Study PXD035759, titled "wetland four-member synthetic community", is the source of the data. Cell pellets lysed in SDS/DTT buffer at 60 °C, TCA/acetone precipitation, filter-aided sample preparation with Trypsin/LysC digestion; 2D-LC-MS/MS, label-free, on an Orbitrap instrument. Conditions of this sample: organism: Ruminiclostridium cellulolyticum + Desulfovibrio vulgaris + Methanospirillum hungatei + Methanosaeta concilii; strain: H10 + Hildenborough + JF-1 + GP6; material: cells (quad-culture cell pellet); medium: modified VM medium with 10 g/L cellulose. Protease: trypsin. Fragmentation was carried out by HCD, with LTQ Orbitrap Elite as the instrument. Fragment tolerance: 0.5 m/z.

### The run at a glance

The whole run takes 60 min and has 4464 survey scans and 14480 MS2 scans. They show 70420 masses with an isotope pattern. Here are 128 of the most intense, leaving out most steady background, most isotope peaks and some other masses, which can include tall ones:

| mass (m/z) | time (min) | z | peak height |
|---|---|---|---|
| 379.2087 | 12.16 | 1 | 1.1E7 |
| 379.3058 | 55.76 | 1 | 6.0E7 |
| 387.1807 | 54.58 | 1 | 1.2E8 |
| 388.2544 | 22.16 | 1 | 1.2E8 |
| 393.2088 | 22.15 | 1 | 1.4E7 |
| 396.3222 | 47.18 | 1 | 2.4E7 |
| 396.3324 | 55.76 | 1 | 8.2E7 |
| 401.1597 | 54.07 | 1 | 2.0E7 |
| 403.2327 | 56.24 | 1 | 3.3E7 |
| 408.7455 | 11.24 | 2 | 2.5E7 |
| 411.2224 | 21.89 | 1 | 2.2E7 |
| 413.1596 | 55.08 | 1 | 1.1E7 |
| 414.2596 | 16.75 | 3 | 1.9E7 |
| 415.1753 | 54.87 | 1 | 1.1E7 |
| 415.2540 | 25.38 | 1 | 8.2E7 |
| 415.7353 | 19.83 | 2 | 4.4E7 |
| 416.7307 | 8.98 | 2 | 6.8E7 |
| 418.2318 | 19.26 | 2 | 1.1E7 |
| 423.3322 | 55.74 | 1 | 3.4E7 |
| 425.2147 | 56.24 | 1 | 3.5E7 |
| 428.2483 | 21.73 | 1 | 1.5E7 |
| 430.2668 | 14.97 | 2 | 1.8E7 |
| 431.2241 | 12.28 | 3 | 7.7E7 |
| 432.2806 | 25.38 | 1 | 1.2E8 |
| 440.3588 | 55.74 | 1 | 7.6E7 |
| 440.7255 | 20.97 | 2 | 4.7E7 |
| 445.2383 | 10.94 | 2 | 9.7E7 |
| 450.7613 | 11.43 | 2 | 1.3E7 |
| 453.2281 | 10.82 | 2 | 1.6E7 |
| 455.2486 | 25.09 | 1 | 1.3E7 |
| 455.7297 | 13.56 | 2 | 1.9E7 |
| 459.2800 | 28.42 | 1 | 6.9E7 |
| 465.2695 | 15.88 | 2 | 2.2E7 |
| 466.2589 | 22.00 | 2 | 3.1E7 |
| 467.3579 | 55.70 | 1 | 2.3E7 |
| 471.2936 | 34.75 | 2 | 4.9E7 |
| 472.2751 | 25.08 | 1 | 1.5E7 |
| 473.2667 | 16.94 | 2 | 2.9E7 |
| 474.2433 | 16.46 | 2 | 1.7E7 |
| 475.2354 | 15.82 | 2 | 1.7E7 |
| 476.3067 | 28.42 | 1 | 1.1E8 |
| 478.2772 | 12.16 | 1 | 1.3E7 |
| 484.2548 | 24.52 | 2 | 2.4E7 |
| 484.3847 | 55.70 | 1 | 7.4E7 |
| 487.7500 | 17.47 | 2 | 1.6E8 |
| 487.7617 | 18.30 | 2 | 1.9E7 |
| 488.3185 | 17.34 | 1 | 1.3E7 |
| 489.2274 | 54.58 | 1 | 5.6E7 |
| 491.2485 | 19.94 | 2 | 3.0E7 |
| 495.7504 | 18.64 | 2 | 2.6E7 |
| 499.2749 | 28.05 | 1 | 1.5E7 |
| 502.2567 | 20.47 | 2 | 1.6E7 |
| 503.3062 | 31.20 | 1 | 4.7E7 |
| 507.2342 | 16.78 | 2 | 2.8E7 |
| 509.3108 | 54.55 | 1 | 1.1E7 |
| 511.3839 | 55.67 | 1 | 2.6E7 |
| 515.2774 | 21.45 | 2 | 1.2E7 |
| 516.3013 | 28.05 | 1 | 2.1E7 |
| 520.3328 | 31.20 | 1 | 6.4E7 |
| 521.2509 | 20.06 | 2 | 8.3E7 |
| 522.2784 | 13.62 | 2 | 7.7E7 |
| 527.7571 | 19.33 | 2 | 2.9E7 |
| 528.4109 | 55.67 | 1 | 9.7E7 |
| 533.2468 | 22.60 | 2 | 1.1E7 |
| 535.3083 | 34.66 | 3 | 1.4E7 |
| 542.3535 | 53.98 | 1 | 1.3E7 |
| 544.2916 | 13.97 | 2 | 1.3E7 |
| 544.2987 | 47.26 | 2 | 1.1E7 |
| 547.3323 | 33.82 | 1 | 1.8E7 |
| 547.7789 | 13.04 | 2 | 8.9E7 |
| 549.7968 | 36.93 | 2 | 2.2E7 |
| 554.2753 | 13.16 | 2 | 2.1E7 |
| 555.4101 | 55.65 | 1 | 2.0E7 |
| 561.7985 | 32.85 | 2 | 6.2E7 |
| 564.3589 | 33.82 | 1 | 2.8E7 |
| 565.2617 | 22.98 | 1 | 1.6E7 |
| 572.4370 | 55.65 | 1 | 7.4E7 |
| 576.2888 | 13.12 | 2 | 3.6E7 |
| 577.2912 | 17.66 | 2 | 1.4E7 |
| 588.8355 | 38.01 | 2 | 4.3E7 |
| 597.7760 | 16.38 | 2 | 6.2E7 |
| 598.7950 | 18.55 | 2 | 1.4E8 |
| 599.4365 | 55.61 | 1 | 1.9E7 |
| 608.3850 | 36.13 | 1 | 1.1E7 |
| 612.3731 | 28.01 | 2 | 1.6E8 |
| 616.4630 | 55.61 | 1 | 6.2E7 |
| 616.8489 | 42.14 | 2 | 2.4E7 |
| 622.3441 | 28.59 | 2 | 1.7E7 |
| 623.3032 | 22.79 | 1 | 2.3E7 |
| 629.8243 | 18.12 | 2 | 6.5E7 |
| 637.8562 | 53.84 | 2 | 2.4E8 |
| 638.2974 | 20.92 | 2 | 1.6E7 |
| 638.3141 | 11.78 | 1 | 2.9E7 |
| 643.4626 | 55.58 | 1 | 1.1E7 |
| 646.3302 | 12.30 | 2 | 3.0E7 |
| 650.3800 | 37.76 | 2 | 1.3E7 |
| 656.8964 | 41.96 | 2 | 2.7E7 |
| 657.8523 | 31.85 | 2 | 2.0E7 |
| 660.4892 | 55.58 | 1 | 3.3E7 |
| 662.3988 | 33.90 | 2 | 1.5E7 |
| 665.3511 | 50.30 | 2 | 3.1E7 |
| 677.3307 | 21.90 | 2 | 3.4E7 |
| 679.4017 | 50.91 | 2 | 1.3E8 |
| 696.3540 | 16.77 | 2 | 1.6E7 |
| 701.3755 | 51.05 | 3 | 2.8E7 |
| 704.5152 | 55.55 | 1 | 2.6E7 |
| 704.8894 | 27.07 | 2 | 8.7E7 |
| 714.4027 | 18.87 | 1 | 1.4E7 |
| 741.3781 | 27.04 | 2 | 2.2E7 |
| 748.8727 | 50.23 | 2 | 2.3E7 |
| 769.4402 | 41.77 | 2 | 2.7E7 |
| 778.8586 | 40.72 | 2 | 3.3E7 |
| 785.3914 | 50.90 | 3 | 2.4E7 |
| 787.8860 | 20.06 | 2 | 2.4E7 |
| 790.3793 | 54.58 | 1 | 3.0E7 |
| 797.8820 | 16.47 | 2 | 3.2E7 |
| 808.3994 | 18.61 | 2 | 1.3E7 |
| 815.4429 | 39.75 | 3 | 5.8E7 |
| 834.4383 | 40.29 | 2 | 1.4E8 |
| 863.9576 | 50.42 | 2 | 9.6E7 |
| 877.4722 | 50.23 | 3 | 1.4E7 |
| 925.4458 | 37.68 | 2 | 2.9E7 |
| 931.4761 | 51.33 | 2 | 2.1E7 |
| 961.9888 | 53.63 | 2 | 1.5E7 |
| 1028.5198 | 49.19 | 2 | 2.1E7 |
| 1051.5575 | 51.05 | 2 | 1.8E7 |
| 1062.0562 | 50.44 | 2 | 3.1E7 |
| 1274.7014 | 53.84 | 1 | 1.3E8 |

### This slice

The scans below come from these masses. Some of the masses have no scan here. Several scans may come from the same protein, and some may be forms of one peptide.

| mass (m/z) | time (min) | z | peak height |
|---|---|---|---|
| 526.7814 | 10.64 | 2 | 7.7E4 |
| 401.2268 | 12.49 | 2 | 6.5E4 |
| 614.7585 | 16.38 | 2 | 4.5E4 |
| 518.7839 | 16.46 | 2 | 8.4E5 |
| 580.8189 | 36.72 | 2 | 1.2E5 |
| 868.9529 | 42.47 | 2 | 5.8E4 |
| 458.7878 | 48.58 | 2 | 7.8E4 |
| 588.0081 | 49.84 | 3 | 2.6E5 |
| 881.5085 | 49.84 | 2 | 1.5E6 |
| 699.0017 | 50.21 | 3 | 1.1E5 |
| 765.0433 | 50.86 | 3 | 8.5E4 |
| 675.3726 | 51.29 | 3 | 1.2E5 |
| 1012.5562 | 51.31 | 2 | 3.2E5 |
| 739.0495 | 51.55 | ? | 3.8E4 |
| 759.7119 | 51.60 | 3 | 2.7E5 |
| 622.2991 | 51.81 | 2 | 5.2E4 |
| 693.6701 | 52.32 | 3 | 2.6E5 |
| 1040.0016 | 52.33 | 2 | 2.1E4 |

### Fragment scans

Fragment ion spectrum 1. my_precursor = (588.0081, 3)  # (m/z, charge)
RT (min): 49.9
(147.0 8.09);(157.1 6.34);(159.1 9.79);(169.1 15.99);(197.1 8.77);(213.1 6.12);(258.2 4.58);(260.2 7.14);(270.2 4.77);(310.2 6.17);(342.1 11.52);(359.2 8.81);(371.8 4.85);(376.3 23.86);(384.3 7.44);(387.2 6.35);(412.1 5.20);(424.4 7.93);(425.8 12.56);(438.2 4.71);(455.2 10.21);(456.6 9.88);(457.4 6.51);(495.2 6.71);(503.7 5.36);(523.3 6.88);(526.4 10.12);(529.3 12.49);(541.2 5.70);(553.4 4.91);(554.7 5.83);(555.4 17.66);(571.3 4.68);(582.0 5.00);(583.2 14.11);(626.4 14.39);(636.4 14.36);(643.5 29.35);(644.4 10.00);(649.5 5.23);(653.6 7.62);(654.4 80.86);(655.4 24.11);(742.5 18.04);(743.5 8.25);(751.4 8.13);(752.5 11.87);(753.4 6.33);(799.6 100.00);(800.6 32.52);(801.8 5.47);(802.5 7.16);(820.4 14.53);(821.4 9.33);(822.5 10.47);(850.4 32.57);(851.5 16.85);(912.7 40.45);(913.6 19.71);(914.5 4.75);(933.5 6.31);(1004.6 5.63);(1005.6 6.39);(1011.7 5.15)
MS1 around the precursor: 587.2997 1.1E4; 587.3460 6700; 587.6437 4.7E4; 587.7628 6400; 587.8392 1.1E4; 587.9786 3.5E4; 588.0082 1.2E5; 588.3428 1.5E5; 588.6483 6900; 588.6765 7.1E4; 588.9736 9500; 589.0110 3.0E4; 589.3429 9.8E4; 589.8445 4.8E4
What each peak is:
147.0  y1+ +K
260.2  y2+ +I
359.2  y3+ +V
529.3  y5+ +GL
643.5  y6+ +N
742.5  y7+ +V
371.8  y7++
799.6  y8+ +G
912.7  y9+ +L
1011.7  y10+ +V
213.1  b2+ +PD
342.1  b3+ +E
455.2  b4+ +L
526.4  b5+ +A
583.2  b6+ +G
654.4  b7+ +A
751.4  b8+ +P
376.3  b8++
850.4  b9+ +V
425.8  b9++
636.4  b7-H2O+
626.4  y6-NH3+ or a7+
644.4  y6+ 13C
655.4  b7+ 13C
743.5  y7+ 13C
800.6  y8+ 13C
851.5  b9+ 13C
913.6  y9+ 13C
Best candidate: PDELAGAPVLGVNGLVIK
P(correct): 99%
Runners-up: none in contention

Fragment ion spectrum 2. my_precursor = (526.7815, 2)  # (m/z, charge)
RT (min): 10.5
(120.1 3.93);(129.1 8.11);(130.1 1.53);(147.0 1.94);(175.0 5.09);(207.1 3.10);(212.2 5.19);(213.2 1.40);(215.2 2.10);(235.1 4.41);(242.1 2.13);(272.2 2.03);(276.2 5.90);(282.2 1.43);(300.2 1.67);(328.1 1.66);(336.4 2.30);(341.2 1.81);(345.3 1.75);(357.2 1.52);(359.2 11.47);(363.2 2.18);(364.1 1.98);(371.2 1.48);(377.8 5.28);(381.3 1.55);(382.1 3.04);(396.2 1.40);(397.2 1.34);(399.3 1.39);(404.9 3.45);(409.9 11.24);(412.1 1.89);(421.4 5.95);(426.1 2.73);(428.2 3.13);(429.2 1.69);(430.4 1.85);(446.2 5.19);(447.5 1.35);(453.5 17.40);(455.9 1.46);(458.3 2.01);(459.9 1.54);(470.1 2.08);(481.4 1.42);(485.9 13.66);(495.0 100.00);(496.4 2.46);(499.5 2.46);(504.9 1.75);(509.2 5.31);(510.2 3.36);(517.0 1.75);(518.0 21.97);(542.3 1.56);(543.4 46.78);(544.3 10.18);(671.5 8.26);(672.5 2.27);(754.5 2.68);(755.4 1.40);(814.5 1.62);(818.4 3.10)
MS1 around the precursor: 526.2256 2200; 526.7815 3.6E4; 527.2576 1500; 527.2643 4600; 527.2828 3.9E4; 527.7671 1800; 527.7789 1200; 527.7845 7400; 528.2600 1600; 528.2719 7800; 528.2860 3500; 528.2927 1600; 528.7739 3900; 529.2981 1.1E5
What each peak is:
175.0  y1+ +R
446.2  y4+ +TAV
543.4  y5+ +P
272.2  y5++
671.5  y6+ +K
818.4  y7+ +M(ox)
409.9  y7++
453.5  y8++ +S
235.1  b2+ +FS
382.1  b3+ +M(ox)
428.2  y4-H2O+
207.1  a2+
518.0  precursor-H2O++
544.3  y5+ 13C
672.5  y6+ 13C
Best candidate: FSM(ox)KPTAVR
P(correct): 99%
Runners-up: none in contention

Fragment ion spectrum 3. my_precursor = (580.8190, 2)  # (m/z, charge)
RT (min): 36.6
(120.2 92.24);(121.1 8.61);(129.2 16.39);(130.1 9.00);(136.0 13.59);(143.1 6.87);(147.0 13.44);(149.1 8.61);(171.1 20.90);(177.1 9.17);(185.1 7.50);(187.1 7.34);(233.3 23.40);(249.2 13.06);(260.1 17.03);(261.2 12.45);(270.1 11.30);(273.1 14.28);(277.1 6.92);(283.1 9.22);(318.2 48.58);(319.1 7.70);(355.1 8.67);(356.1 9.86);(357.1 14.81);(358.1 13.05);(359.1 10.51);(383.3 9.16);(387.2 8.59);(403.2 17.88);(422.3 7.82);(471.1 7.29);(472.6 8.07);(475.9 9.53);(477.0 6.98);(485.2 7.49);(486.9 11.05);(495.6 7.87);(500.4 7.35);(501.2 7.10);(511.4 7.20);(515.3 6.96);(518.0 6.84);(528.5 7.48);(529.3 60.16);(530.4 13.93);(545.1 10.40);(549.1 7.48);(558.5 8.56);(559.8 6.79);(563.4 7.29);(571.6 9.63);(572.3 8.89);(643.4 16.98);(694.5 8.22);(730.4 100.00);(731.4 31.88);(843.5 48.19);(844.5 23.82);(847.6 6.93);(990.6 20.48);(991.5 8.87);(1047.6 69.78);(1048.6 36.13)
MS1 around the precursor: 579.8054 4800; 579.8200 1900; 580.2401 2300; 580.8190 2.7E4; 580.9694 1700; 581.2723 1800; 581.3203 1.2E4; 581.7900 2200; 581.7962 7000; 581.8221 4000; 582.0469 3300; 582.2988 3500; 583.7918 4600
What each peak is:
147.0  y1+ +K
260.1  y2+ +L
529.3  y5+ +PGD
643.4  y6+ +N
730.4  y7+ +S
843.5  y8+ +L
422.3  y8++
990.6  y9+ +F
1047.6  y10+ +G
171.1  b2+ +IG
318.2  b3+ +F
129.2  y1-H2O+
511.4  y5-H2O+
515.3  y10-H2O++
500.4  b5-H2O+
143.1  a2+
120.2  imm F
530.4  y5+ 13C
731.4  y7+ 13C
844.5  y8+ 13C
991.5  y9+ 13C
1048.6  y10+ 13C
Best candidate: IGFLSNPGDLK
P(correct): 99%
Runners-up: none in contention

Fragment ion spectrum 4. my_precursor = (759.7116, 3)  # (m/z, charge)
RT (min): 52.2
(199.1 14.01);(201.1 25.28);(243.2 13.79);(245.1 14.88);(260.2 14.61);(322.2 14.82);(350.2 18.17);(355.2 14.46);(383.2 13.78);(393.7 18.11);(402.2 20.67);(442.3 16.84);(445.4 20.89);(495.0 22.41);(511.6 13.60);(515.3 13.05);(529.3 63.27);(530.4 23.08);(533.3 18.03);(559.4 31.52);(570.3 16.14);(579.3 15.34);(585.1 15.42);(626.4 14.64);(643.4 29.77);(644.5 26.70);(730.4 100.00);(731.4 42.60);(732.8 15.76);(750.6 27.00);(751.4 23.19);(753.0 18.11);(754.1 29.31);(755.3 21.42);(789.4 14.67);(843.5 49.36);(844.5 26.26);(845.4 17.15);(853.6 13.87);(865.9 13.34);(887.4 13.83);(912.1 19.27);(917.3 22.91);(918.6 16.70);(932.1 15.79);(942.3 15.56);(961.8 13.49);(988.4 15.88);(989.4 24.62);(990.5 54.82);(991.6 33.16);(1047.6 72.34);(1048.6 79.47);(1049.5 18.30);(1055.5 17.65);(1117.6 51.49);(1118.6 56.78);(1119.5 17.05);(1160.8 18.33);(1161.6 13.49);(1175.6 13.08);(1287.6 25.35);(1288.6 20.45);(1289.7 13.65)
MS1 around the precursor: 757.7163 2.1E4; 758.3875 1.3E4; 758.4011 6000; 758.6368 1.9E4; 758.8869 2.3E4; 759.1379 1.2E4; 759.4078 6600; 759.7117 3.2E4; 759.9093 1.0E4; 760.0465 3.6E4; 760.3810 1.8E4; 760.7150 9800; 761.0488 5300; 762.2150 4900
Compared with scan 3, the neutral mass is about 1116.49 Da heavier. Shared peaks include that scan's y2+, y5+, y6+, y7+, y8+, y9+ and y10+. Shifted by that mass: scan 3's b2+ to 1287.6 (b12+ here).
What each peak is:
260.2  y2+ +LK
529.3  y5+ +PGD
643.4  y6+ +N
322.2  y6++
730.4  y7+ +S
843.5  y8+ +L
990.5  y9+ +F
1047.6  y10+ +G
402.2  b3+ +YTH
533.3  b4+ +M
917.3  b8+
988.4  b9+ +A
495.0  b9++
1117.6  b10+ +E
559.4  b10++
1287.6  b12+ +IG
243.2  y2-NH3+
1048.6  y20-H2O++
865.9  b16-H2O++
530.4  y5+ 13C
731.4  y7+ 13C
844.5  y8+ 13C
991.6  y9+ 13C
1288.6  b12+ 13C
Best candidate: YTHMPSSLAEIGFLSNPGDLK
P(correct): 99%
Runners-up: none in contention

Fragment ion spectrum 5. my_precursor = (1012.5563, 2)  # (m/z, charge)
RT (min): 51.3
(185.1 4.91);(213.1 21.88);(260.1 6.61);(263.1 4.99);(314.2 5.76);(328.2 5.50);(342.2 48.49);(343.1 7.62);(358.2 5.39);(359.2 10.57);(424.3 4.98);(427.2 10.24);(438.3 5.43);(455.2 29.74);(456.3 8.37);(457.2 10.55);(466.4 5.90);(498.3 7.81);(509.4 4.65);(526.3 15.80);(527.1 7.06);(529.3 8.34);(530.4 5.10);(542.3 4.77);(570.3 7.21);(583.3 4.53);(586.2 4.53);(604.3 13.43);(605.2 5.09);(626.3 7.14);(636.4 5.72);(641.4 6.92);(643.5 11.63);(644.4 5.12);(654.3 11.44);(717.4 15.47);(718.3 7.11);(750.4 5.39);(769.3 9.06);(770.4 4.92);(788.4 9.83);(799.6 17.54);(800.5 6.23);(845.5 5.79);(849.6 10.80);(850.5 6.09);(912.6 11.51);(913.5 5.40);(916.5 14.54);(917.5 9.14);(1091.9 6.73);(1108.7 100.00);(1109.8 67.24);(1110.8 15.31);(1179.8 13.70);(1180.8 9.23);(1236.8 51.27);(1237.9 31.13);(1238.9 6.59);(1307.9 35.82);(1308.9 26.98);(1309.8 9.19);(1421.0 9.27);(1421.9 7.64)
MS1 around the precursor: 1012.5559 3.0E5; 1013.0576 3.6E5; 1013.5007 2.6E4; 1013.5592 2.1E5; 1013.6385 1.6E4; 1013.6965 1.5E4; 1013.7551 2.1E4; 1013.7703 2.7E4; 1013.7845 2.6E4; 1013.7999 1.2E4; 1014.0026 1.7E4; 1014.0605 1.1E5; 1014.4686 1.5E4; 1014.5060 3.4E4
Against scan 1, the neutral mass is about 262.10 Da heavier. The peaks in common include that scan's y2+, y3+, y5+, y6+, y8+ and y9+. Moved by the same mass: that scan's b3+ to 604.3 (b5+ here), b4+ to 717.4 (b6+ here), b5+ to 788.4 (b7+ here), b6+ to 845.5 (b8+ here), b7+ to 916.5 (b9+ here).
What each peak is:
260.1  y2+ +IK
359.2  y3+ +V
529.3  y5+ +GL
643.5  y6+ +N
799.6  y8+ +GV
912.6  y9+ +L
1108.7  y11+ +PV
1179.8  y12+ +A
1236.8  y13+ +G
1307.9  y14+ +A
654.3  y14++
1421.0  y15+ +L
263.1  b2+ +FD
604.3  b5+ +PDE
717.4  b6+ +L
788.4  b7+ +A
845.5  b8+ +G
916.5  b9+ +A
1091.9  y11-NH3+
342.2  b3-H2O+
457.2  b4-H2O+
586.2  b5-H2O+
605.2  b5+ 13C
644.4  y6+ 13C
718.3  b6+ 13C
800.5  y8+ 13C
913.5  y9+ 13C
917.5  b9+ 13C
1109.8  y11+ 13C
1180.8  y12+ 13C
1237.9  y13+ 13C
1308.9  y14+ 13C
1421.9  y15+ 13C
Best candidate: FDPDELAGAPVLGVNGLVIK
P(correct): 99%
Runners-up: none in contention

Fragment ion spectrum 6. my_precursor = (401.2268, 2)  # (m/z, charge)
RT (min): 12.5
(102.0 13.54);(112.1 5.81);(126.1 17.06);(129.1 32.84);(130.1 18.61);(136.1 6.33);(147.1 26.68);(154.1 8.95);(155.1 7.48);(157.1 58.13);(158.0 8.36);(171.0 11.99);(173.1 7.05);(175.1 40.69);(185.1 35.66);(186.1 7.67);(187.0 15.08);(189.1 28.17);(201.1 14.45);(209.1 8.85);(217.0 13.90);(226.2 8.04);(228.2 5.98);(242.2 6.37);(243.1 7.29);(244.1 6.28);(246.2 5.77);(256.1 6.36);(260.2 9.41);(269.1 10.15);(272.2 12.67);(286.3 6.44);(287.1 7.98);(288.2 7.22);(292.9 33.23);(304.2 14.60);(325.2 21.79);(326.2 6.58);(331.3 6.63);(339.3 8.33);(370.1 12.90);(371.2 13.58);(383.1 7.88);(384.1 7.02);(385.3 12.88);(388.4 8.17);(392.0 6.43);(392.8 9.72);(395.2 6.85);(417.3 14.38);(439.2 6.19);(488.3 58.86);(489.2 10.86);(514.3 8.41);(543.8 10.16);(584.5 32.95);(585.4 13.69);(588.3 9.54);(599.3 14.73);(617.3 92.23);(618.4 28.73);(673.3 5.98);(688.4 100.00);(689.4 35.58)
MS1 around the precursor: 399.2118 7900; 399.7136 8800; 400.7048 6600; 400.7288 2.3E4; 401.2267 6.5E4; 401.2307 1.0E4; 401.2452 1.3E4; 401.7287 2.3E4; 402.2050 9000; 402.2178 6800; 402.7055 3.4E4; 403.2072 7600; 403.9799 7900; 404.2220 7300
What each peak is:
175.1  y1+ +R
304.2  y2+ +E
417.3  y3+ +L
488.3  y4+ +A
617.3  y5+ +E
688.4  y6+ +A
185.1  b2+ +LA
385.3  b4+ +EA
287.1  y2-NH3+
157.1  a2+ or y1-H2O+
489.2  y4+ 13C
618.4  y5+ 13C
689.4  y6+ 13C
Best candidate: LAEALER
P(correct): 90%
Runners-up: IAEAIER, 5%
Mass alone cannot separate the I and L versions.

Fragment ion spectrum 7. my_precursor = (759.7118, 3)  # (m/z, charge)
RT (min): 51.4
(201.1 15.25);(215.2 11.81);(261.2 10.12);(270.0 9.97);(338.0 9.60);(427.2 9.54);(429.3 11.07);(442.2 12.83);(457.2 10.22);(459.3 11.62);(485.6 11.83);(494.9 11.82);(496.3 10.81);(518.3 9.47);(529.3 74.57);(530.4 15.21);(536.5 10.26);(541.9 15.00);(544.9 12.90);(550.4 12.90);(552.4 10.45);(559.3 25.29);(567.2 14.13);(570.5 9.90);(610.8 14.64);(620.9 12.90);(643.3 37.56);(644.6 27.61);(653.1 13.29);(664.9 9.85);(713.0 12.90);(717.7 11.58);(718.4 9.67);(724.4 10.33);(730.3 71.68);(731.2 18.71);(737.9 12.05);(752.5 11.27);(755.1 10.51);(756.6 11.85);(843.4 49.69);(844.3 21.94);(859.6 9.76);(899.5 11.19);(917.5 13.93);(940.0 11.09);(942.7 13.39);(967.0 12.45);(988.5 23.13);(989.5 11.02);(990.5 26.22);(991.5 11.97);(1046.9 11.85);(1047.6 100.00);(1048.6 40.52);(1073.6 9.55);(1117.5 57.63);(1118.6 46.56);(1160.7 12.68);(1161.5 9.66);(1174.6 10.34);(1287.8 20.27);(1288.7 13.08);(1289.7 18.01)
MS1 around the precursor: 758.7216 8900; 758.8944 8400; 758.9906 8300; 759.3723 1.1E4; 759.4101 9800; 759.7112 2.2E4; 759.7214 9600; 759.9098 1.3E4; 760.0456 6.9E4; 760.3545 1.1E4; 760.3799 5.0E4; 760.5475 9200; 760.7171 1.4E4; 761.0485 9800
Same precursor as scan 4. Shared peaks include that scan's b10++, b12+, y5+, y6+, y7+, y8+, y9+ and y10+.
What each peak is:
529.3  y5+
643.3  y6+ +N
730.3  y7+ +S
843.4  y8+ +L
990.5  y9+ +F
1047.6  y10+ +G
1160.7  y11+ +I
1289.7  y12+ +E
917.5  b8+
459.3  b8++
988.5  b9+ +A
494.9  b9++
1117.5  b10+ +E
559.3  b10++
1287.8  b12+ +IG
644.6  b12++
550.4  b10-H2O++
530.4  y5+ 13C
731.2  y7+ 13C
844.3  y8+ 13C
989.5  b9+ 13C
991.5  y9+ 13C
1048.6  y10+ 13C
1118.6  b10+ 13C
1161.5  y11+ 13C
1288.7  b12+ 13C
Best candidate: YTHMPSSLAEIGFLSNPGDLK
P(correct): 99%
Runners-up: none in contention

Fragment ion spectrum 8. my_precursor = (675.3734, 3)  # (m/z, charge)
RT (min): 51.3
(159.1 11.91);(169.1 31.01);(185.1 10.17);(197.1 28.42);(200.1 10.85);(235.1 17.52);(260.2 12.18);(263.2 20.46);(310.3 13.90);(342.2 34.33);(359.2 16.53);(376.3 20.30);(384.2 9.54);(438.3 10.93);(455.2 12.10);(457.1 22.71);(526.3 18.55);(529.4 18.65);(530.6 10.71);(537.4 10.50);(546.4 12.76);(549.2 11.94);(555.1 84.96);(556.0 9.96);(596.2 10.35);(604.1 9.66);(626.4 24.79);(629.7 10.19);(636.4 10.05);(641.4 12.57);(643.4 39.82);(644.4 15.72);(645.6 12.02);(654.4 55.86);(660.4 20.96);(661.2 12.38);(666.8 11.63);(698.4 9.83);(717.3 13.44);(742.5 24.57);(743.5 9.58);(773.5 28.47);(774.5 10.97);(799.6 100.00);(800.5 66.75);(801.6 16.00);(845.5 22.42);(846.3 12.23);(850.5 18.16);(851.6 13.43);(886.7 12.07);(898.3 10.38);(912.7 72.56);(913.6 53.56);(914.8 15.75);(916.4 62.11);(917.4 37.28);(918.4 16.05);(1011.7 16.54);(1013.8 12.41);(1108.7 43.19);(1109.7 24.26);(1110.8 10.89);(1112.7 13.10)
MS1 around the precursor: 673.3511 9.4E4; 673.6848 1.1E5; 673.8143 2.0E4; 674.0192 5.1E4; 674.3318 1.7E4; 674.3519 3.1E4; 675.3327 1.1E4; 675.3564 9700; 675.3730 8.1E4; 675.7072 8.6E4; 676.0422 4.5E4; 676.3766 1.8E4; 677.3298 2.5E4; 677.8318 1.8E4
The same neutral mass as scan 5, at another charge and at about the same time. Shared peaks include that scan's y2+, y3+, y5+, y6+, y8+, y9+, y11+ and y14++.
What each peak is:
260.2  y2+ +IK
359.2  y3+ +V
529.4  y5+ +GL
643.4  y6+ +N
742.5  y7+ +V
799.6  y8+ +G
912.7  y9+ +L
457.1  y9++
1011.7  y10+ +V
1108.7  y11+ +P
555.1  y11++
654.4  y14++ +AGA
263.2  b2+ +FD
717.3  b6+
845.5  b8+ +AG
916.4  b9+ +A
626.4  y6-NH3+
342.2  b3-H2O+
235.1  a2+
644.4  y6+ 13C
743.5  y7+ 13C
800.5  y8+ 13C
846.3  b8+ 13C
913.6  y9+ 13C
917.4  b9+ 13C
1109.7  y11+ 13C
Best candidate: FDPDELAGAPVLGVNGLVIK
P(correct): 99%
Runners-up: none in contention

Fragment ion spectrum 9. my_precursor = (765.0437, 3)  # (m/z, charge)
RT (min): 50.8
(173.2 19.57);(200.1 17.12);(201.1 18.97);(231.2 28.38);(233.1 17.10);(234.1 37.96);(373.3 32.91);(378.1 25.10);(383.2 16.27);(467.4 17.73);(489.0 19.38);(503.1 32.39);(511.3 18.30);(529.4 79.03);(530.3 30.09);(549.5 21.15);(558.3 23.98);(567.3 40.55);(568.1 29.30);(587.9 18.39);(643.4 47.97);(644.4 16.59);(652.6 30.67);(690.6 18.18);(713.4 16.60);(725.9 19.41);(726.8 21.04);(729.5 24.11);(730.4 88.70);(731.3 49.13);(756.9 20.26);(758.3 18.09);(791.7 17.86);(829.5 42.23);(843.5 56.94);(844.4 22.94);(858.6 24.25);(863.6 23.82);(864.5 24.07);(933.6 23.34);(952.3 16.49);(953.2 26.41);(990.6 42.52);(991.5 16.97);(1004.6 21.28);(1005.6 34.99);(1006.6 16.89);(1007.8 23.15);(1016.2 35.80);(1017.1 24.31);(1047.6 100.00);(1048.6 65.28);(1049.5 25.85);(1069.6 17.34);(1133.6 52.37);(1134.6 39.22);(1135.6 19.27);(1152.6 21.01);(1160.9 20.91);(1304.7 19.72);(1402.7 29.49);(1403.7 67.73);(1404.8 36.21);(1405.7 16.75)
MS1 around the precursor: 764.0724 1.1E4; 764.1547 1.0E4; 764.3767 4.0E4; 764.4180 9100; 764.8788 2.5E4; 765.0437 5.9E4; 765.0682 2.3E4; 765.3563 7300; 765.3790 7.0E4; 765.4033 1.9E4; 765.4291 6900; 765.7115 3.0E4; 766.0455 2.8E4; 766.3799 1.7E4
Relative to scan 7, the neutral mass is about 16.00 Da heavier. Recurring here: scan 7's y5+, y6+, y7+, y8+, y9+ and y10+. Shifted by that mass, divided by the ion's charge: scan 7's b8+ to 933.6, b8++ to 467.4, b9+ to 1004.6, b9++ to 503.1, b10+ to 1133.6.
What each peak is:
529.4  y5+
643.4  y6+ +N
730.4  y7+ +S
843.5  y8+ +L
990.6  y9+ +F
1047.6  y10+ +G
933.6  b8+
467.4  b8++
1004.6  b9+ +A
503.1  b9++
1133.6  b10+ +E
567.3  b10++
652.6  b12++ +IG
725.9  b13++ +F
511.3  y5-H2O+
713.4  y7-NH3+
558.3  b10-H2O++
530.3  y5+ 13C
644.4  y6+ 13C
731.3  y7+ 13C
844.4  y8+ 13C
991.5  y9+ 13C
1048.6  y10+ 13C
1134.6  b10+ 13C
Best candidate: YTHM(ox)PSSLAEIGFLSNPGDLK
P(correct): 99%
Runners-up: none in contention

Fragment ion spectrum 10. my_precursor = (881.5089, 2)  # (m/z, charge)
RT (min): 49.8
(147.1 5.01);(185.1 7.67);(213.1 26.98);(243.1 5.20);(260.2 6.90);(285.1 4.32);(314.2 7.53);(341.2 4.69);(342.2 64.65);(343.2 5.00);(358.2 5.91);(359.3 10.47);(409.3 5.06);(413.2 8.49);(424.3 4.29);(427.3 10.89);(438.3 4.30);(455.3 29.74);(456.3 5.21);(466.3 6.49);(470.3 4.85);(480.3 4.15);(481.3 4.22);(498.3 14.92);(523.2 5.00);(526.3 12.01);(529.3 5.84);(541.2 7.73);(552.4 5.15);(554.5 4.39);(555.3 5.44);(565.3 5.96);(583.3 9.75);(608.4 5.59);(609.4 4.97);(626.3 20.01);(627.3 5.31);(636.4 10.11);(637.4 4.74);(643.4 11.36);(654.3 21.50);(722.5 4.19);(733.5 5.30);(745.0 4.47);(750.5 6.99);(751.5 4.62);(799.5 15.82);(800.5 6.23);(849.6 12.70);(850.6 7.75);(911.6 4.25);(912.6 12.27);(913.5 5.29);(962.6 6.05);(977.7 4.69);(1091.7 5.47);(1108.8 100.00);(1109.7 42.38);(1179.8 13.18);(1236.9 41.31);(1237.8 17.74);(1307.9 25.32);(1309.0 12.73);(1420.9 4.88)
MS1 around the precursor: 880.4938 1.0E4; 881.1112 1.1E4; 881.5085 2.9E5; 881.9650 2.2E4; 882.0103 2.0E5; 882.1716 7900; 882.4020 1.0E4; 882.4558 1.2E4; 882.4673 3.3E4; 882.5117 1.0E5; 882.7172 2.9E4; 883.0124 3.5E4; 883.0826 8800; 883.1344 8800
Same neutral mass as scan 1, in a different charge state and at about the same time. Recurring here: scan 1's b7+, y1+, y2+, y3+, y5+, y6+, y8+ and y9+.
What each peak is:
147.1  y1+ +K
260.2  y2+ +I
359.3  y3+ +V
529.3  y5+ +GL
643.4  y6+ +N
799.5  y8+ +GV
912.6  y9+ +L
1108.8  y11+ +PV
1179.8  y12+ +A
1236.9  y13+ +G
1307.9  y14+ +A
1420.9  y15+ +L
213.1  b2+ +PD
342.2  b3+ +E
455.3  b4+ +L
526.3  b5+ +A
583.3  b6+ +G
654.3  b7+ +A
243.1  y2-NH3+
341.2  y3-H2O+
565.3  b6-H2O+
636.4  b7-H2O+
733.5  b8-H2O+
185.1  a2+
314.2  a3+
427.3  a4+
498.3  a5+
555.3  a6+
626.3  a7+
456.3  b4+ 13C
637.4  b7-H2O+ 13C
800.5  y8+ 13C
913.5  y9+ 13C
1109.7  y11+ 13C
1237.8  y13+ 13C
1309.0  y14+ 13C
Best candidate: PDELAGAPVLGVNGLVIK
P(correct): 99%
Runners-up: none in contention

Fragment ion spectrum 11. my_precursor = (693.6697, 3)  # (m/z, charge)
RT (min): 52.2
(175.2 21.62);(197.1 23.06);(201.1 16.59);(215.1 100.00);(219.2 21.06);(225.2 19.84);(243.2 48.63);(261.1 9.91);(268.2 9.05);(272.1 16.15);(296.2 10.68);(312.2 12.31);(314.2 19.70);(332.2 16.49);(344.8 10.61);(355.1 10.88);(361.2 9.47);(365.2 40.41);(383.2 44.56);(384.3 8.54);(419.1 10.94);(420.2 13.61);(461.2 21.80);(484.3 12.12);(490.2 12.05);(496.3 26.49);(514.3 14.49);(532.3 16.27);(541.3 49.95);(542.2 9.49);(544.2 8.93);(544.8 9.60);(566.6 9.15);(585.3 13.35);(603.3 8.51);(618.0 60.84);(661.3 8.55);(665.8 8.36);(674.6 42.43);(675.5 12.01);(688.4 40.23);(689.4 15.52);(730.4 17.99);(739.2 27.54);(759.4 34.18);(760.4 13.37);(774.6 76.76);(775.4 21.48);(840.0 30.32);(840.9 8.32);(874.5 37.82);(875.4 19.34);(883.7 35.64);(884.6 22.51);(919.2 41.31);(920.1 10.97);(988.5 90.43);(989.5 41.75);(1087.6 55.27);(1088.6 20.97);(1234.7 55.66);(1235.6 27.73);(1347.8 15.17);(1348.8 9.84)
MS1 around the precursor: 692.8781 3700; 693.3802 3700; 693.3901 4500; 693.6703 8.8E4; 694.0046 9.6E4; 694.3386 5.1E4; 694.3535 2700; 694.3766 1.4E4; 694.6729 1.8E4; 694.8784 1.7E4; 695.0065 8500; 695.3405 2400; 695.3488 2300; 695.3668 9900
What each peak is:
175.2  y1+ +R
312.2  y2+ +H
383.2  y3+ +A
484.3  y4+ +T
541.3  y5+ +G
688.4  y6+ +F
344.8  y6++
759.4  y7+ +A
874.5  y8+ +D
988.5  y9+ +N
1087.6  y10+ +V
544.2  y10++
1234.7  y11+ +F
618.0  y11++
1347.8  y12+ +I
674.6  y12++
739.2  y13++ +E
774.6  y14++ +A
840.0  y15++ +M
883.7  y16++ +S
919.2  y17++ +A
243.2  b2+ +EL
314.2  b3+ +A
532.3  b5+ +SM
603.3  b6+ +A
365.2  y3-H2O+
225.2  b2-H2O+
296.2  b3-H2O+
514.3  b5-H2O+
585.3  b6-H2O+
215.1  a2+
384.3  y3+ 13C
542.2  y5+ 13C
689.4  y6+ 13C
760.4  y7+ 13C
875.4  y8+ 13C
989.5  y9+ 13C
1088.6  y10+ 13C
1235.6  y11+ 13C
1348.8  y12+ 13C
Best candidate: ELASMAEIFVNDAFGTAHR
P(correct): 99%
Runners-up: none in contention

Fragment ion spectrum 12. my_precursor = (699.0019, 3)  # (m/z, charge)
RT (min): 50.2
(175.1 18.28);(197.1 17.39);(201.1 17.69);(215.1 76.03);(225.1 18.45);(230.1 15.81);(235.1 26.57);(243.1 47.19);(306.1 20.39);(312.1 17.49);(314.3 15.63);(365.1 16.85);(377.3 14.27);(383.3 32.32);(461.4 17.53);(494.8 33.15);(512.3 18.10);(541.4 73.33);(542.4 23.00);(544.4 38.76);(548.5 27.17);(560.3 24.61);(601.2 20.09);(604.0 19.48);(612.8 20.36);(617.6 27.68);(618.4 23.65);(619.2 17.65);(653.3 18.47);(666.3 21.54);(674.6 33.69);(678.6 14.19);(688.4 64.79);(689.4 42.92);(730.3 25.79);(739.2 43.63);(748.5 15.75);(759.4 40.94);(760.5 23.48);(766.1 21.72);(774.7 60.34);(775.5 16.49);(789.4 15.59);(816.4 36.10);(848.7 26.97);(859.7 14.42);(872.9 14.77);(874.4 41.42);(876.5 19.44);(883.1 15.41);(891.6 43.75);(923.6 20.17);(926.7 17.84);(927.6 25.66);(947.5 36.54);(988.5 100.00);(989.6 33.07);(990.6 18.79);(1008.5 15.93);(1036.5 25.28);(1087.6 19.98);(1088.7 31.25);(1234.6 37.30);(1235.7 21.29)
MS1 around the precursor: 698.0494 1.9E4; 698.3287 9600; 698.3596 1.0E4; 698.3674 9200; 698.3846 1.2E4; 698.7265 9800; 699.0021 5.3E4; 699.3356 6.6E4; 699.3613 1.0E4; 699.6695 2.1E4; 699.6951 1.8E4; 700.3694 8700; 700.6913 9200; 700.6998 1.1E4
Relative to scan 11, the neutral mass is about 16.00 Da heavier. Recurring here: scan 11's y8+, y9+, y10+, y10++, y11+, y12++, y13++ and y14++. Moved by the same mass, divided by the ion's charge: that scan's y16++ to 891.6.
What each peak is:
175.1  y1+ +R
312.1  y2+ +H
383.3  y3+ +A
541.4  y5+ +GT
688.4  y6+ +F
759.4  y7+ +A
874.4  y8+ +D
988.5  y9+ +N
494.8  y9++
1087.6  y10+ +V
544.4  y10++
1234.6  y11+ +F
674.6  y12++ +I
739.2  y13++ +E
774.7  y14++ +A
891.6  y16++ +SM(ox)
243.1  b2+ +EL
314.3  b3+ +A
748.5  b7+
1008.5  b9+ +IF
730.3  b7-H2O+
215.1  a2+
542.4  y5+ 13C
760.5  y7+ 13C
989.6  y9+ 13C
1235.7  y11+ 13C
Best candidate: ELASM(ox)AEIFVNDAFGTAHR
P(correct): 99%
Runners-up: none in contention

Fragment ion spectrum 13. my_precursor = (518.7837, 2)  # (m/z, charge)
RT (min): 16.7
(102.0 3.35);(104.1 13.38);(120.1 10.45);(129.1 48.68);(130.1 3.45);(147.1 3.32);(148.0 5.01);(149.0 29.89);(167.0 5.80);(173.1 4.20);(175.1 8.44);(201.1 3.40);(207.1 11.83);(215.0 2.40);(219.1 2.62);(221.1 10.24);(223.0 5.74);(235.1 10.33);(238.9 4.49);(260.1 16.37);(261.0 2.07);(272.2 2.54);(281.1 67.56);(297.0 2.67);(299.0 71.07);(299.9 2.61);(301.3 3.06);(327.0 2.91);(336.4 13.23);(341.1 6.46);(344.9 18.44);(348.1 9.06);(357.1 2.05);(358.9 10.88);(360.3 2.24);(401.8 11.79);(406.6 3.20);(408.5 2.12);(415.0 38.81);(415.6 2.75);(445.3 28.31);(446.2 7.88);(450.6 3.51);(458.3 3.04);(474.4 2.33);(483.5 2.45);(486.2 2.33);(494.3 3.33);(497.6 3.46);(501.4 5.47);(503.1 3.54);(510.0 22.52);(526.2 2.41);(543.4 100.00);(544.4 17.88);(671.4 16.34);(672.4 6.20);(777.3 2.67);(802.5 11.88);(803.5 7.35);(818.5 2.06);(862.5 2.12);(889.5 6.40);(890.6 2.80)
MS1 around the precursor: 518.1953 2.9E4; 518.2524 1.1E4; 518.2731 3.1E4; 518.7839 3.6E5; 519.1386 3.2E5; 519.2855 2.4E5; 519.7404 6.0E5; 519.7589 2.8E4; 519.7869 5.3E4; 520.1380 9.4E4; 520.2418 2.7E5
Compared with scan 2, the neutral mass is about 16.00 Da lighter. Recurring here: scan 2's b2+, y1+, y5+ and y6+. Moved by the same mass, divided by the ion's charge: that scan's y7+ to 802.5, y7++ to 401.8, y8++ to 445.3.
What each peak is:
175.1  y1+ +R
344.9  y3+ +AV
543.4  y5+ +PT
671.4  y6+ +K
336.4  y6++
802.5  y7+ +M
401.8  y7++
889.5  y8+ +S
445.3  y8++
235.1  b2+ +FS
494.3  b4+ +MK
862.5  b8+
526.2  y5-NH3+
348.1  b3-H2O+
207.1  a2+
510.0  precursor-H2O++
104.1  imm M
544.4  y5+ 13C
672.4  y6+ 13C
803.5  y7+ 13C
890.6  y8+ 13C
Best candidate: FSMKPTAVR
P(correct): 99%
Runners-up: none in contention

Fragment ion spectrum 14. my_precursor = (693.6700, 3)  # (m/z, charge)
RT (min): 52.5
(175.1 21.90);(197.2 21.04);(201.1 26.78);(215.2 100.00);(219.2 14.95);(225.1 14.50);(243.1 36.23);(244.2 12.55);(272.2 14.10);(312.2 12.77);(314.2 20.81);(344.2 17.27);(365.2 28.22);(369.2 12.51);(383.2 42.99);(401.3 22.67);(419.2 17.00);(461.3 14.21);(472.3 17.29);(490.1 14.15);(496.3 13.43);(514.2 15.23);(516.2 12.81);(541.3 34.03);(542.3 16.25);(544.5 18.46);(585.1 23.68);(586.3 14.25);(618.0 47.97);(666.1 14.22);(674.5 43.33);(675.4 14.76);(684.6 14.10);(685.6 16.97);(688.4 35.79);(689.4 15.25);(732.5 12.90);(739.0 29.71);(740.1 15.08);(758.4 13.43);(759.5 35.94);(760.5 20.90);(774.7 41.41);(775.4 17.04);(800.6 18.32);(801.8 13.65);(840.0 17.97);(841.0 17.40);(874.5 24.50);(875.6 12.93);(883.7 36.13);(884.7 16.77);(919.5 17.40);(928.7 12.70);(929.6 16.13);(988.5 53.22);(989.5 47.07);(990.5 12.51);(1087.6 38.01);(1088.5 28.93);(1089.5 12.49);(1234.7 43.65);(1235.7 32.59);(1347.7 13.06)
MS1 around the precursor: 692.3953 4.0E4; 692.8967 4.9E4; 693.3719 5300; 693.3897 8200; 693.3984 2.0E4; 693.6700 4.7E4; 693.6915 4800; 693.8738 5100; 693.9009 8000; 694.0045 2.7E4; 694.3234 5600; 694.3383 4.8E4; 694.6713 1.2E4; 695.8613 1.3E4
The same precursor as scan 11 and at about the same time. Recurring here: that scan's y10++, y11+, y11++, y12+, y12++, y13++, y14++ and y16++.
What each peak is:
175.1  y1+ +R
312.2  y2+ +H
383.2  y3+ +A
541.3  y5+ +GT
688.4  y6+ +F
759.5  y7+ +A
874.5  y8+ +D
988.5  y9+ +N
1087.6  y10+ +V
544.5  y10++
1234.7  y11+ +F
618.0  y11++
1347.7  y12+ +I
674.5  y12++
739.0  y13++ +E
774.7  y14++ +A
883.7  y16++ +SM
243.1  b2+ +EL
314.2  b3+ +A
401.3  b4+ +S
732.5  b7+ +MAE
225.1  b2-H2O+
514.2  b5-H2O+
215.2  a2+
840.0  y15++ or b16-H2O++
542.3  y5+ 13C
689.4  y6+ 13C
760.5  y7+ 13C
875.6  y8+ 13C
1088.5  y10+ 13C
1235.7  y11+ 13C
Best candidate: ELASMAEIFVNDAFGTAHR
P(correct): 99%
Runners-up: none in contention

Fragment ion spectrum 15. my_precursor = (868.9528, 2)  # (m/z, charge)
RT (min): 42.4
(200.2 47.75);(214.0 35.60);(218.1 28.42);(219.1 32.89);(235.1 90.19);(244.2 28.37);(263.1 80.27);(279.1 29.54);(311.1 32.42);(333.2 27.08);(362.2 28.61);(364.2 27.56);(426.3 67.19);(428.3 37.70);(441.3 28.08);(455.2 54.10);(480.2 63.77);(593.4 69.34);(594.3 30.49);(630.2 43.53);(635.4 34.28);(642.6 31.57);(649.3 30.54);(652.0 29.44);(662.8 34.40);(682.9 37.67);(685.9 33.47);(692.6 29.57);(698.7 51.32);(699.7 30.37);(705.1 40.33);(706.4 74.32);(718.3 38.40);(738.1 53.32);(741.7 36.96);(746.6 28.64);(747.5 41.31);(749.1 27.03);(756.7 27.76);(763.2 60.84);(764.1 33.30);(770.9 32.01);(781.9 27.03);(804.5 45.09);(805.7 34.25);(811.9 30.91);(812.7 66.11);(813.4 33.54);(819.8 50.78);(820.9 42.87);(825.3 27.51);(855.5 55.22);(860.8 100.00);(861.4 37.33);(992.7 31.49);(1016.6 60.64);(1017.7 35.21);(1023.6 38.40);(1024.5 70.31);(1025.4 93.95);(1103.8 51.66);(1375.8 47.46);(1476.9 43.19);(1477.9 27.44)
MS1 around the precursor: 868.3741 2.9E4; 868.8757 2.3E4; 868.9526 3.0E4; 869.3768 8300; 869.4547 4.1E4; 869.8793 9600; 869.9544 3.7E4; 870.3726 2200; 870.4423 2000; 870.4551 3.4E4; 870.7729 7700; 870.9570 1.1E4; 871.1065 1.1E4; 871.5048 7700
What each peak is: none
Best candidate: unassigned

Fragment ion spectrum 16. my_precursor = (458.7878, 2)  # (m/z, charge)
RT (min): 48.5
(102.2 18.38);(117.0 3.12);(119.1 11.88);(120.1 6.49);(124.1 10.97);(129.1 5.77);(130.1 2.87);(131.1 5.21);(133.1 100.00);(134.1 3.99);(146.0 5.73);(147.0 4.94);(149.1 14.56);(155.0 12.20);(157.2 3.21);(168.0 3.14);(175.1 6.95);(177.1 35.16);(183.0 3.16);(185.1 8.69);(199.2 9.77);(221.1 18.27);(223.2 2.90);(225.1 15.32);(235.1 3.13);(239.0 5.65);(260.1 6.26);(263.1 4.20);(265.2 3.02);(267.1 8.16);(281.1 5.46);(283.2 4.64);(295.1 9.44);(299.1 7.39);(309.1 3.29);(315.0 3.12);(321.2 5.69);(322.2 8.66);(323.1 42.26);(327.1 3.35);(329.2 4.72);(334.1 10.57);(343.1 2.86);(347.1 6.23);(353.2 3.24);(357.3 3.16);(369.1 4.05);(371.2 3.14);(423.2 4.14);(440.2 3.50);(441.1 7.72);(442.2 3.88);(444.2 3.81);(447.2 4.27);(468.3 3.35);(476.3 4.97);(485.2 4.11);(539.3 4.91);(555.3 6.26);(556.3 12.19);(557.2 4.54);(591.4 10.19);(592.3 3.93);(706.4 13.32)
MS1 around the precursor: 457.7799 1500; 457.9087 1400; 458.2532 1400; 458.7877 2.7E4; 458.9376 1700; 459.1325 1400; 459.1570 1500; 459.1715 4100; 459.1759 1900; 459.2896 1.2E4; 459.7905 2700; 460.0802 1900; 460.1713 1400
What each peak is: none
Best candidate: unknown

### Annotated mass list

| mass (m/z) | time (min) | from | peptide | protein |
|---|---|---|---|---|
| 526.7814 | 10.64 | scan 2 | FSM(ox)KPTAVR | tpiA |
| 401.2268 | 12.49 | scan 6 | LAEALER | DUF402 domain-containing protein (B8I8G2) |
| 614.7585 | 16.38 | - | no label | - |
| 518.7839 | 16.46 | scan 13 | FSMKPTAVR | tpiA |
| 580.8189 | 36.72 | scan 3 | IGFLSNPGDLK | Cell wall hydrolase/autolysin (B8I1A6) |
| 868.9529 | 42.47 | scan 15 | no label | - |
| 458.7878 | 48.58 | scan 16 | no label | - |
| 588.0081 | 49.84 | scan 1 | PDELAGAPVLGVNGLVIK | plsX |
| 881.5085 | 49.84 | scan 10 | PDELAGAPVLGVNGLVIK | plsX |
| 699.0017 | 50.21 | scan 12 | ELASM(ox)AEIFVNDAFGTAHR | tpiA |
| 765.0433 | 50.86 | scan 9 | YTHM(ox)PSSLAEIGFLSNPGDLK | Cell wall hydrolase/autolysin (B8I1A6) |
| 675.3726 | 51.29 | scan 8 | FDPDELAGAPVLGVNGLVIK | plsX |
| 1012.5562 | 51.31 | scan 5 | FDPDELAGAPVLGVNGLVIK | plsX |
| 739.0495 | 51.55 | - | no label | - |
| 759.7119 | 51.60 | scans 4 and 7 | YTHMPSSLAEIGFLSNPGDLK | Cell wall hydrolase/autolysin (B8I1A6) |
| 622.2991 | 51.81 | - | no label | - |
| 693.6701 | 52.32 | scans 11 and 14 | ELASMAEIFVNDAFGTAHR | tpiA |
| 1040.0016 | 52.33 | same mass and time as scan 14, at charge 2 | ELASMAEIFVNDAFGTAHR | tpiA |

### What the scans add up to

- Scans 1, 5, 8 and 10: 2 peptides of Phosphate acyltransferase (plsX, B8I7Q4). These scans cover residues 276-295 of its 342 residues.
- Scans 2, 11, 12, 13 and 14: 2 peptides of Multifunctional fusion protein (tpiA, B8I4U5). These scans cover residues 75-83 and 137-155 of its 646 residues.
- Scans 3, 4, 7 and 9: 2 peptides of Cell wall hydrolase/autolysin (Ccel_1350, B8I1A6). These scans cover residues 454-474 of its 529 residues.